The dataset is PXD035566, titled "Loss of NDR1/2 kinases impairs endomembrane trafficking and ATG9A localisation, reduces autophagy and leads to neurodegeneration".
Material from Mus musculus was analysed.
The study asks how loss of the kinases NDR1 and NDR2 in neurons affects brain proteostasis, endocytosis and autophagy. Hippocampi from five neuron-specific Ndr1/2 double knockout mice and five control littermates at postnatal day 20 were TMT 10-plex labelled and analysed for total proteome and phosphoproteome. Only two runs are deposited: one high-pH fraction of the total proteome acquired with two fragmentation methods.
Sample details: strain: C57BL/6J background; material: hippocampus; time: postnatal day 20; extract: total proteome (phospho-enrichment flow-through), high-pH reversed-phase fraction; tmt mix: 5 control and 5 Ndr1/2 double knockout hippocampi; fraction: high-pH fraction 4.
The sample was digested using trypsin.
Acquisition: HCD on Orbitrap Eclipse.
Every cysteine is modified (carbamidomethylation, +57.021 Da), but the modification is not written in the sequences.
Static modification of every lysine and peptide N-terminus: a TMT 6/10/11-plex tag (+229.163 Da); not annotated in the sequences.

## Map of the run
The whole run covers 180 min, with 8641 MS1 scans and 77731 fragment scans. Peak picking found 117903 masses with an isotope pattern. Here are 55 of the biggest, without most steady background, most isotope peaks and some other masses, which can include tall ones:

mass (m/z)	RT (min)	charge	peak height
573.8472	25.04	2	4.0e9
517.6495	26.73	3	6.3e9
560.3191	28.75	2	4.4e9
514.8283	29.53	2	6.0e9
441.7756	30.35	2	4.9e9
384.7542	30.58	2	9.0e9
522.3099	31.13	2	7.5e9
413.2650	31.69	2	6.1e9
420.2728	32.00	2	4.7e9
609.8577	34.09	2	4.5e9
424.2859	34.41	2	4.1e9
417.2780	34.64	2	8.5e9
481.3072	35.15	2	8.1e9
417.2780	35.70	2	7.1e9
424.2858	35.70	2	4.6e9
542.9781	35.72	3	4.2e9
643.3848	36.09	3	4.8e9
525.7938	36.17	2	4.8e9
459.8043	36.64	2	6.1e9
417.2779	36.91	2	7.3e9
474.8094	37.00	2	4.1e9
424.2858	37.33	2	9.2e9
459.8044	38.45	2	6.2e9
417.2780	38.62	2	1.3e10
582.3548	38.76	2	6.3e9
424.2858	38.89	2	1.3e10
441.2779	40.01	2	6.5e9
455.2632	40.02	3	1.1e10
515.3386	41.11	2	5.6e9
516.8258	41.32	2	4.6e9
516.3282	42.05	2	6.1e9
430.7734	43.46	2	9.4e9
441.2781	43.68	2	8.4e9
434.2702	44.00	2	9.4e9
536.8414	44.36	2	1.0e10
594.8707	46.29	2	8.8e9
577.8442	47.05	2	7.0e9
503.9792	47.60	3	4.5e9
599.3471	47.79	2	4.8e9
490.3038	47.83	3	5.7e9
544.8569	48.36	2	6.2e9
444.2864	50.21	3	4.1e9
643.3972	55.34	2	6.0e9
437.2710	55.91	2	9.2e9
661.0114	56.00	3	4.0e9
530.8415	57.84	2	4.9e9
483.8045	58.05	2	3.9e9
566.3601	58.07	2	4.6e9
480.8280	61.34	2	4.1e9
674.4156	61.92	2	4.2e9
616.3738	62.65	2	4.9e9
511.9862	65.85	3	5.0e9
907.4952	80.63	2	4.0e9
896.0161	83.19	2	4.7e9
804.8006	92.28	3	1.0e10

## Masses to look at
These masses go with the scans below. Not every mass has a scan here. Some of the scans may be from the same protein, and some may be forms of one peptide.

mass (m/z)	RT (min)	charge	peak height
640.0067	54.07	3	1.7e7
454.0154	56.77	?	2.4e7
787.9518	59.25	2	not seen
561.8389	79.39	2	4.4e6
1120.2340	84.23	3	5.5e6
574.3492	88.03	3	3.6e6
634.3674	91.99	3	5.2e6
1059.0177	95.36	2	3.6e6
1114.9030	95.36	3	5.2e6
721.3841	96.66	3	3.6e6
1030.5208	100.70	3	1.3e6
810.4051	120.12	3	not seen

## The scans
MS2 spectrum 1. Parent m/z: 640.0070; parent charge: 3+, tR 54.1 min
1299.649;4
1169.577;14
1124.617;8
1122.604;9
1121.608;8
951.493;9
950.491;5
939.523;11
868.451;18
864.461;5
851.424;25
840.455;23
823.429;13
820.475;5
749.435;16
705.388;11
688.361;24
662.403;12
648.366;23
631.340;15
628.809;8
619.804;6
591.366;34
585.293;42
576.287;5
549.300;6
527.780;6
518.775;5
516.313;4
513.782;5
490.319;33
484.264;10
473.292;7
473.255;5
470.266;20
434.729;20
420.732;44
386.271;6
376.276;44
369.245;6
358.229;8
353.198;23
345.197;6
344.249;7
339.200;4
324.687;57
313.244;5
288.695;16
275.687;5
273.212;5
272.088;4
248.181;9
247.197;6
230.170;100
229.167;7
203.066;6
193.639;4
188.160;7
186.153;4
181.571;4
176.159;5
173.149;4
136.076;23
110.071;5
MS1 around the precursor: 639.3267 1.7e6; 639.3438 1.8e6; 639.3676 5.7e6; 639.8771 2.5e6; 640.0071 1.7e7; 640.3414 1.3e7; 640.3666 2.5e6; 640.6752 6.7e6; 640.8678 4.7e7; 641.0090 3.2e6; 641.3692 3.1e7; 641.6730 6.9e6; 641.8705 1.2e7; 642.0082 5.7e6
Fragment assignments: {"376.276": "y1", "490.319": "y2", "591.366": "y3", "662.403": "y4", "749.435": "y5", "864.461": "y6", "951.493": "y7", "386.271": "b1", "193.639": "b1++", "648.366": "b3", "324.687": "b3++", "705.388": "b4", "353.198": "b4++", "868.451": "b5", "434.729": "b5++", "484.264": "b6++", "527.780": "b7++", "1169.577": "b8", "585.293": "b8++", "628.809": "b9++", "473.292": "y2-NH3", "516.313": "b2-NH3", "631.340": "b3-NH3", "688.361": "b4-NH3", "851.424": "b5-NH3", "950.491": "b6-NH3", "518.775": "b7-H2O++", "576.287": "b8-H2O++", "619.804": "b9-H2O++", "840.455": "a5", "203.066": "internal SD", "136.076": "immonium Y", "230.170": "cleaved tag"}
Rank 1: RFDGYVSDSATNK
Estimated confidence: near certain
Source protein: Long-chain fatty acid transport protein 1 (Slc27a1, Q60714)

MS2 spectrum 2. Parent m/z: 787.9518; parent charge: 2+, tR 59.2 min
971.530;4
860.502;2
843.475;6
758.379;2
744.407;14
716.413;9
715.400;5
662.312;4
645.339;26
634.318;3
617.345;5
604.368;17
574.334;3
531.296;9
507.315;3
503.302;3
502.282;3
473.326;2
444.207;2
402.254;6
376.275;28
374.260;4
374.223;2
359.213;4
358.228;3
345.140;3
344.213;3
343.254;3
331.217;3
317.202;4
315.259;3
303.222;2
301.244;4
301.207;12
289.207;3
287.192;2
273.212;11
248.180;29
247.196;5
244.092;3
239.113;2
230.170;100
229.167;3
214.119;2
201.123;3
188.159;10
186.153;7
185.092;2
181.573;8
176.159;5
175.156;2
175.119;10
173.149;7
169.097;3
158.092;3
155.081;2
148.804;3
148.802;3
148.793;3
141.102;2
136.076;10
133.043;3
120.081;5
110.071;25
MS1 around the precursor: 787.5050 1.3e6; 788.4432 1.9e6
Fragment assignments: {"376.275": "y1", "507.315": "y2", "604.368": "y3", "301.207": "b1", "402.254": "b2", "531.296": "b3", "645.339": "b4", "744.407": "b5", "843.475": "b6", "971.530": "b7", "715.400": "y4-NH3", "273.212": "a1", "374.260": "a2", "503.302": "a3", "617.345": "a4", "716.413": "a5", "345.140": "internal TEN", "444.207": "internal TENV", "230.170": "cleaved tag"}
Rank 1: ATENVVQPMK
Estimated confidence: near certain
Source protein: Polyphosphoinositide phosphatase (Fig4, Q91WF7)

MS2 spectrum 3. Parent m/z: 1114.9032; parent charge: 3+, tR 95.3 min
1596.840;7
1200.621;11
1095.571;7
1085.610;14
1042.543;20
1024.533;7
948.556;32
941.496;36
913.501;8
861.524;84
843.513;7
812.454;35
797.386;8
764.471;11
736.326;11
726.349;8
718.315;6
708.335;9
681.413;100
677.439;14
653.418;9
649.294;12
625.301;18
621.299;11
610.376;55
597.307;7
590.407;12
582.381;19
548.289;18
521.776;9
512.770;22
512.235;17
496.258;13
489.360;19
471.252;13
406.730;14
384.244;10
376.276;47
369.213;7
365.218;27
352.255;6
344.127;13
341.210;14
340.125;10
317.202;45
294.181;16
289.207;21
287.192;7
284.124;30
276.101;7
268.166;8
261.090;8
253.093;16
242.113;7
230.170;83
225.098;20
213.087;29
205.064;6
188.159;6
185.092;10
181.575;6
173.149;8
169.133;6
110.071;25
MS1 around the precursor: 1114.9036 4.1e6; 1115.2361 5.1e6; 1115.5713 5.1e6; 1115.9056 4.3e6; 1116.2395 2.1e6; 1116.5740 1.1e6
Fragment assignments: {"376.276": "y1", "489.360": "y2", "590.407": "y3", "677.439": "y4", "764.471": "y5", "861.524": "y6", "948.556": "y7", "1085.610": "y8", "1596.840": "y13", "317.202": "b1", "610.376": "b4", "681.413": "b5", "812.454": "b6", "941.496": "b7", "1042.543": "b8", "1200.621": "b10", "287.192": "y3-NH3++", "843.513": "y6-H2O", "1024.533": "b8-H2O", "1095.571": "b9-H2O", "289.207": "a1", "582.381": "a4", "653.418": "a5", "913.501": "a7", "185.092": "internal SP", "205.064": "internal GM[Oxidation]", "213.087": "internal PD", "225.098": "internal HS", "253.093": "internal DH", "261.090": "internal ME", "268.166": "internal PVA", "276.101": "internal GM[Oxidation]A", "284.124": "internal PDA", "294.181": "internal PPV", "340.125": "internal DHS", "365.218": "internal PPVA", "496.258": "internal PPVAM", "512.235": "internal PDALD", "625.301": "internal PPVAME", "649.294": "internal PDALDH", "110.071": "immonium H", "230.170": "cleaved tag"}
Rank 1: SPPVAMETASTGM[Oxidation]AAVPDALDHSPSSTLK
Estimated confidence: near certain
Source protein: Reticulon-1 (Rtn1, Q8K0T0)

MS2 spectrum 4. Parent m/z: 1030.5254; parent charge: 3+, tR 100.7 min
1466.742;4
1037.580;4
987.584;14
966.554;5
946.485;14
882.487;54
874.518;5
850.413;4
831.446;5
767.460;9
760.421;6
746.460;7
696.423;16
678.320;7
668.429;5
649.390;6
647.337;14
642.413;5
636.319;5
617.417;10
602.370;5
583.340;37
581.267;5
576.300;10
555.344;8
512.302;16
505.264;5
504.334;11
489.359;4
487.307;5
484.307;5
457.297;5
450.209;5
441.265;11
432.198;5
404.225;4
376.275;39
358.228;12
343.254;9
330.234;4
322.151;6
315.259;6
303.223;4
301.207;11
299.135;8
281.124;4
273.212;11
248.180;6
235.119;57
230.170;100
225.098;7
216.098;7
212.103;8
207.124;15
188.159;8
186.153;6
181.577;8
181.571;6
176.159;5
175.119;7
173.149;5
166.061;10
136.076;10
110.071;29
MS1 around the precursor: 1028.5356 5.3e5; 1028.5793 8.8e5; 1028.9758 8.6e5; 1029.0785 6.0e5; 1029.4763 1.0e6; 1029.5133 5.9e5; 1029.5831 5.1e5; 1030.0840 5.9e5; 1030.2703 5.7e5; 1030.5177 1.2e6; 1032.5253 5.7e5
Fragment assignments: {"376.275": "y1", "504.334": "y2", "617.417": "y3", "746.460": "y4", "874.518": "y5", "1037.580": "y6", "1466.742": "y10", "301.207": "b1", "358.228": "b2", "505.264": "b3", "576.300": "b4", "647.337": "b5", "760.421": "b6", "946.485": "b8", "487.307": "y2-NH3", "441.265": "b3-CH4SO", "512.302": "b4-CH4SO", "583.340": "b5-CH4SO", "696.423": "b6-CH4SO", "767.460": "b7-CH4SO", "882.487": "b8-CH4SO", "273.212": "a1", "330.234": "a2", "281.124": "internal PNS-H2O", "299.135": "internal PNS", "322.151": "internal PHS", "450.209": "internal PHSQ", "678.320": "internal PHSQLD", "110.071": "immonium H", "136.076": "immonium Y", "230.170": "cleaved tag"}
Rank 1: AGM[Oxidation]AAIADPHSQLDPNSMYQELQK
Estimated confidence: very likely
Source protein: Long-chain fatty acid transport protein 1 (Slc27a1, Q60714)

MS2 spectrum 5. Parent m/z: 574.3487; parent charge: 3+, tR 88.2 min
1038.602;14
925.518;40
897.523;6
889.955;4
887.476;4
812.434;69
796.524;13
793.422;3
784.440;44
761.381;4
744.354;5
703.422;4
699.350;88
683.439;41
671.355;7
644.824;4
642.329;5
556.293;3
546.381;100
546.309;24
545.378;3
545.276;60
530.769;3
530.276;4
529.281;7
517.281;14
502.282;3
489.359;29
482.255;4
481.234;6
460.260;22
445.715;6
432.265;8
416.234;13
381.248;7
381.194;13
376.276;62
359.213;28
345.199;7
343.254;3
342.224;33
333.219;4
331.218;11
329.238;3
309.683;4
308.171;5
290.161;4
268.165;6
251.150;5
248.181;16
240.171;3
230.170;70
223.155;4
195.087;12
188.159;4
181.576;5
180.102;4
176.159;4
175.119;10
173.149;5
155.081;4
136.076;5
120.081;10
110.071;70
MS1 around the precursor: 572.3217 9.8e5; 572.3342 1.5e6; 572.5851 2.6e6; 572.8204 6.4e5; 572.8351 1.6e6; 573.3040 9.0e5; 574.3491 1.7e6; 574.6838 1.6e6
Fragment assignments: {"376.276": "y1", "489.359": "y2", "546.381": "y3", "683.439": "y4", "342.224": "y4++", "796.524": "y5", "359.213": "b1", "416.234": "b2", "545.276": "b3", "642.329": "b4", "699.350": "b5", "812.434": "b6", "925.518": "b7", "1038.602": "b8", "331.218": "a1", "517.281": "a3", "671.355": "a5", "784.440": "a6", "897.523": "a7", "155.081": "internal PG", "195.087": "internal HG", "223.155": "internal LH-CO", "251.150": "internal LH", "268.165": "internal PGI", "308.171": "internal LHG", "381.248": "internal PGIL", "110.071": "immonium H", "230.170": "cleaved tag"}
Rank 1: EGEPGILLHGLK
Estimated confidence: near certain
Source protein: Insulin-like growth factor 1 receptor (Igf1r, Q60751)

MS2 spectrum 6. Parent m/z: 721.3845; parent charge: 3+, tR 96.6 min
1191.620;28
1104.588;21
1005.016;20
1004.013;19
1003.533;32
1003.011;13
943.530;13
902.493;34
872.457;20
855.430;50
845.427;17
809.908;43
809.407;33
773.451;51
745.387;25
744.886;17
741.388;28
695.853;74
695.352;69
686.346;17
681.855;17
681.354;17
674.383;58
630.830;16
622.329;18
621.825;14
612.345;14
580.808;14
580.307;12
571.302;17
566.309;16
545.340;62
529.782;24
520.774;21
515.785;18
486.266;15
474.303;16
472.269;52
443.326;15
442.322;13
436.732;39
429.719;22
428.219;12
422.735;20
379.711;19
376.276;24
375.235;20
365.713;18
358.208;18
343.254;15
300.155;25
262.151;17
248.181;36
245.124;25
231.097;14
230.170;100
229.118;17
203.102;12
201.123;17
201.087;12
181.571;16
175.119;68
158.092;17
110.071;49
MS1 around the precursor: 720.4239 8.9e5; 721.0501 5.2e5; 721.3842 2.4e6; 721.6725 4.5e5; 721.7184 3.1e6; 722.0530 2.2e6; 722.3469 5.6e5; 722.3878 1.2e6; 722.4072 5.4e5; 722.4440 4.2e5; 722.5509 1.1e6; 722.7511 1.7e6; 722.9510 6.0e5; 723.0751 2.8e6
Fragment assignments: {"175.119": "y1", "262.151": "y2", "375.235": "y3", "474.303": "y4", "545.340": "y5", "674.383": "y6", "773.451": "y7", "902.493": "y8", "1003.533": "y9", "1104.588": "y10", "1191.620": "y11", "379.711": "b4++", "872.457": "b5", "436.732": "b5++", "486.266": "b6++", "529.782": "b7++", "580.307": "b8++", "630.830": "b9++", "695.352": "b10++", "744.886": "b11++", "809.407": "b12++", "158.092": "y1-NH3", "245.124": "y2-NH3", "358.208": "y3-NH3", "612.345": "b3-NH3", "741.388": "b4-NH3", "855.430": "b5-NH3", "428.219": "b5-NH3++", "520.774": "b7-H2O++", "571.302": "b8-H2O++", "621.825": "b9-H2O++", "686.346": "b10-H2O++", "201.087": "internal EA", "201.123": "internal LS", "203.102": "internal TT", "229.118": "internal EV", "231.097": "internal TE", "300.155": "internal VEA", "230.170": "cleaved tag", "580.808": "b8++ isotope", "622.329": "b9-H2O++ isotope", "695.853": "b10++ isotope", "745.387": "b11++ isotope", "809.908": "b12++ isotope"}
Rank 1: WRGENVSTTEVEAVLSR
Estimated confidence: near certain
Source protein: Long-chain fatty acid transport protein 1 (Slc27a1, Q60714)

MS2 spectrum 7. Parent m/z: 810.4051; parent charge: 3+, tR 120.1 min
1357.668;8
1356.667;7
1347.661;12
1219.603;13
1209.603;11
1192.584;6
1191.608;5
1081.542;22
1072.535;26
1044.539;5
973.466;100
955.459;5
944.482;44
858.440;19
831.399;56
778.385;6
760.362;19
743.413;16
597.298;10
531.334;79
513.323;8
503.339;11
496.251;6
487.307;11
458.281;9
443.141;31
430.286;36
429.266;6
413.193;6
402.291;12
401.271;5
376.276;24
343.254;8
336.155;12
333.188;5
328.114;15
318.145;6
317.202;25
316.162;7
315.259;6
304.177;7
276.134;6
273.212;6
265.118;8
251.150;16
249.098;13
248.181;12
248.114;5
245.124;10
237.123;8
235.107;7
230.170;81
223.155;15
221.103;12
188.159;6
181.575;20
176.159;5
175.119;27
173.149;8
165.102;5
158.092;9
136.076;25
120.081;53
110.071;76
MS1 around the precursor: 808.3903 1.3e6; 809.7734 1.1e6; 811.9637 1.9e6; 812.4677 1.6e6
Fragment assignments: {"175.119": "y1", "333.188": "y3", "496.251": "y4", "597.298": "y5", "760.362": "y6", "831.399": "y7", "944.482": "y8", "1081.542": "y9", "1209.603": "y10", "1356.667": "y11", "317.202": "b1", "430.286": "b2", "531.334": "b3", "743.413": "b5", "858.440": "b6", "973.466": "b7", "1072.535": "b8", "1219.603": "b9", "1347.661": "b10", "158.092": "y1-NH3", "245.124": "y2-NH3", "316.162": "y3-NH3", "1192.584": "y10-NH3", "513.323": "b3-H2O", "955.459": "b7-H2O", "402.291": "a2", "503.339": "a3", "1044.539": "a8", "1191.608": "a9", "223.155": "internal HL-CO", "235.107": "internal AY", "237.123": "internal YT-CO", "251.150": "internal HL", "265.118": "internal YT", "276.134": "internal FQ", "318.145": "internal AYT-H2O", "328.114": "internal PDD", "336.155": "internal AYT", "413.193": "internal FQH", "443.141": "internal PDDD", "110.071": "immonium H", "120.081": "immonium F", "136.076": "immonium Y", "230.170": "cleaved tag", "1357.668": "y11 isotope"}
Rank 1: SLTPDDDVFQHLAYTYASR via the M+1 peak
Estimated confidence: very likely
Source protein: Carboxypeptidase M (Cpm, Q80V42)

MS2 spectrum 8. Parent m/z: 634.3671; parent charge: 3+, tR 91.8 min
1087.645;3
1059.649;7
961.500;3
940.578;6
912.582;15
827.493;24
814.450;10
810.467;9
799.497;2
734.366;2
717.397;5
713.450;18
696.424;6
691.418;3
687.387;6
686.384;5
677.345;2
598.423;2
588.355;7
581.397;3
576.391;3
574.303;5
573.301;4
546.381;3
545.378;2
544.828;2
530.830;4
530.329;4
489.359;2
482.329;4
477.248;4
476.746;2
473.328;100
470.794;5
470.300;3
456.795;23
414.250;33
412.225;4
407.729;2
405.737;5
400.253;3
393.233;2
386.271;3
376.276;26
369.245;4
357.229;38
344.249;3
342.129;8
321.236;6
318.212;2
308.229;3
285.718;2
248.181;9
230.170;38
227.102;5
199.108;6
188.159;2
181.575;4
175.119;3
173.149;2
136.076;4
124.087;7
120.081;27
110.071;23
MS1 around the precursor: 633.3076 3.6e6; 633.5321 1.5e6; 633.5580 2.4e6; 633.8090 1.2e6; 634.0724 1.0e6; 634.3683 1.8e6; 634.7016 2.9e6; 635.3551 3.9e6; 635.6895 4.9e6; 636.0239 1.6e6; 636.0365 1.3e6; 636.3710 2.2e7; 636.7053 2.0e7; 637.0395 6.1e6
Fragment assignments: {"376.276": "y1", "473.328": "y2", "588.355": "y3", "717.397": "y4", "814.450": "y5", "407.729": "y5++", "386.271": "b1", "598.423": "b3", "713.450": "b4", "357.229": "b4++", "827.493": "b5", "414.250": "b5++", "940.578": "b6", "470.794": "b6++", "1087.645": "b7", "482.329": "b2-NH3", "581.397": "b3-NH3", "696.424": "b4-NH3", "810.467": "b5-NH3", "405.737": "b5-NH3++", "799.497": "a5", "912.582": "a6", "1059.649": "a7", "199.108": "internal PE-CO", "227.102": "internal PE", "342.129": "internal PED", "120.081": "immonium F", "230.170": "cleaved tag"}
Rank 1: RLVDNIFPEDPK
Estimated confidence: near certain
Source protein: Protein EFR3 homolog A (Efr3a, Q8BG67)

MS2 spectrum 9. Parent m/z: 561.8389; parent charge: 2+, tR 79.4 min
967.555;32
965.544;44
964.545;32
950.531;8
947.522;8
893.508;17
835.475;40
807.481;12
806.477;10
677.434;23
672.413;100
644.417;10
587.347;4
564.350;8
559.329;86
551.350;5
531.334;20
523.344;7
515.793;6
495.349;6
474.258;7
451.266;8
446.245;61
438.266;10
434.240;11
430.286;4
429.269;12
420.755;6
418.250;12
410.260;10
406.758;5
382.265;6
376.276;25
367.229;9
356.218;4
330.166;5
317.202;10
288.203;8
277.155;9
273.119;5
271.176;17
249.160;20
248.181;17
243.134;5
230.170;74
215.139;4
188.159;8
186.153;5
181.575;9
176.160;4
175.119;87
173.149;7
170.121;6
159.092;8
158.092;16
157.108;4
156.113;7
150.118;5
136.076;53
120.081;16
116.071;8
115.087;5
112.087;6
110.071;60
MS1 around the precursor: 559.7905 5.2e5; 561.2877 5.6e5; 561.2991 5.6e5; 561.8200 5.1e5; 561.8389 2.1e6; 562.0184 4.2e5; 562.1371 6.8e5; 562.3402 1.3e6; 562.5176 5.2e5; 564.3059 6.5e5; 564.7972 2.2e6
Fragment assignments: {"175.119": "y1", "288.203": "y2", "451.266": "y3", "564.350": "y4", "677.434": "y5", "806.477": "y6", "317.202": "b1", "446.245": "b2", "559.329": "b3", "672.413": "b4", "835.475": "b5", "157.108": "y1-H2O", "158.092": "y1-NH3", "271.176": "y2-NH3", "434.240": "y3-NH3", "418.250": "a2", "531.334": "a3", "644.417": "a4", "807.481": "a5", "215.139": "internal EI-CO", "243.134": "internal EI", "249.160": "internal LY-CO", "277.155": "internal LY", "356.218": "internal EIL", "112.087": "immonium R-NH3", "136.076": "immonium Y", "230.170": "cleaved tag"}
Rank 1: SEILYIR
Estimated confidence: near certain
Source protein: Insulin-like growth factor 1 receptor (Igf1r, Q60751)

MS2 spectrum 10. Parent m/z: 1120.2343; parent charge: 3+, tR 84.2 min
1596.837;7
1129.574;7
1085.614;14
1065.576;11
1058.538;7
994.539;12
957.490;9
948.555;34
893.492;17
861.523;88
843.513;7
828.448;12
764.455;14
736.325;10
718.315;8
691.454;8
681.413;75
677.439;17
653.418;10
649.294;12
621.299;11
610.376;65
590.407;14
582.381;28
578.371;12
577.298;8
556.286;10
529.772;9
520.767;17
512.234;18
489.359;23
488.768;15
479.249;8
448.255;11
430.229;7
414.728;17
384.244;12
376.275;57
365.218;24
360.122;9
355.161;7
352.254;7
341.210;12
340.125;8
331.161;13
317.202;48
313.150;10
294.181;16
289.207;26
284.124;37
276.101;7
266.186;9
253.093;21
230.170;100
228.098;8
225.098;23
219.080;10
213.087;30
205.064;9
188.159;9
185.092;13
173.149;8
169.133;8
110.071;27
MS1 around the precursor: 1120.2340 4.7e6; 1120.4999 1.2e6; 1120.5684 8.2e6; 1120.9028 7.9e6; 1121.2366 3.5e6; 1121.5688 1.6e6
Against scan 3, this peptide measures about 15.99 Da heavier. Recurring here: scan 3's y1, y2, y3, y4, y6, y7, y8 and y13. Moved by the same mass: that scan's b6 to 828.448, b7 to 957.490, b8 to 1058.538.
Fragment assignments: {"376.275": "y1", "489.359": "y2", "590.407": "y3", "677.439": "y4", "861.523": "y6", "948.555": "y7", "1085.614": "y8", "1596.837": "y13", "317.202": "b1", "610.376": "b4", "681.413": "b5", "828.448": "b6", "957.490": "b7", "1058.538": "b8", "1129.574": "b9", "843.513": "y6-H2O", "893.492": "b7-CH4SO", "994.539": "b8-CH4SO", "1065.576": "b9-CH4SO", "289.207": "a1", "582.381": "a4", "653.418": "a5", "185.092": "internal SP", "205.064": "internal GM[Oxidation]", "213.087": "internal PD", "219.080": "internal AM[Oxidation]", "225.098": "internal HS", "253.093": "internal DH", "276.101": "internal GM[Oxidation]A", "284.124": "internal PDA", "294.181": "internal PPV", "340.125": "internal DHS", "365.218": "internal PPVA", "512.234": "internal PDALD", "649.294": "internal PDALDH", "110.071": "immonium H", "230.170": "cleaved tag"}
Rank 1: SPPVAM[Oxidation]ETASTGM[Oxidation]AAVPDALDHSPSSTLK
Estimated confidence: near certain
Source protein: Reticulon-1 (Rtn1, Q8K0T0)

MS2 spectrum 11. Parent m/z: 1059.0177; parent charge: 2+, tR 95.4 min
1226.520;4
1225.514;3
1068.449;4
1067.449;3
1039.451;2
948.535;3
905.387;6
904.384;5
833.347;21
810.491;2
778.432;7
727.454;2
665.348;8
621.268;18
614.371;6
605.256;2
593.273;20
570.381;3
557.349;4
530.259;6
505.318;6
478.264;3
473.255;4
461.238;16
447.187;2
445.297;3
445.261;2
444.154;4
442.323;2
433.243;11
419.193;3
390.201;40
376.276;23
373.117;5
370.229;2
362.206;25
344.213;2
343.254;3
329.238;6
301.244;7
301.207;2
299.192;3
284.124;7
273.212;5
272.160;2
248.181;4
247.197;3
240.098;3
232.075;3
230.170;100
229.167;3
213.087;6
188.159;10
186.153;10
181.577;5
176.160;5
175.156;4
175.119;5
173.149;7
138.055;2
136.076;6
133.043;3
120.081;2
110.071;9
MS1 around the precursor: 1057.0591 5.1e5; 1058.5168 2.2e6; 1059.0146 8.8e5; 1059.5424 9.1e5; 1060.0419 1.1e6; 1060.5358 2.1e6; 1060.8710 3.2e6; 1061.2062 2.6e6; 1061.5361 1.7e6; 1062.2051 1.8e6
Fragment assignments: no assignments
Rank 1: unidentified
A peptide near this m/z would explain some peaks: CACPDAYTGILCEK/2 at m/z 1058.52, with y1 376.276, b2 461.238, y2 505.318, b3 621.268, y3 665.348, y4 778.432, b5 833.347, b6 904.384, y6 948.535, b7 1067.449, b9 1225.514

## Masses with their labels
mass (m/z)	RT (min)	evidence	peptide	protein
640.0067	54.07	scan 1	RFDGYVSDSATNK	Slc27a1
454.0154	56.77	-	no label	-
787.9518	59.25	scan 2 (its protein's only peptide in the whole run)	ATENVVQPMK	Fig4 (rests on one peptide)
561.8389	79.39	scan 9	SEILYIR	Igf1r
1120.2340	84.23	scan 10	SPPVAM[Oxidation]ETASTGM[Oxidation]AAVPDALDHSPSSTLK	Rtn1
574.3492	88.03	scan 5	EGEPGILLHGLK	Igf1r
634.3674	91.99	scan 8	RLVDNIFPEDPK	Efr3a
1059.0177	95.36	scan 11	no label	-
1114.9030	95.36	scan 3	SPPVAMETASTGM[Oxidation]AAVPDALDHSPSSTLK	Rtn1
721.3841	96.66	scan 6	WRGENVSTTEVEAVLSR	Slc27a1
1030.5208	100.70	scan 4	AGM[Oxidation]AAIADPHSQLDPNSMYQELQK	Slc27a1
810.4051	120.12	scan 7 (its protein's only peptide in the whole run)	SLTPDDDVFQHLAYTYASR via the M+1 peak	Cpm (rests on one peptide)

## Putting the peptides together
- Scans 1, 4 and 6: 3 peptides of Long-chain fatty acid transport protein 1 (Slc27a1, Q60714). These scans cover residues 462-474, 514-530 and 551-574 of its 646 residues.
- Scans 5 and 9: 2 peptides of Insulin-like growth factor 1 receptor (Igf1r, Q60751). These scans cover residues 562-573 and 600-606 of its 1373 residues.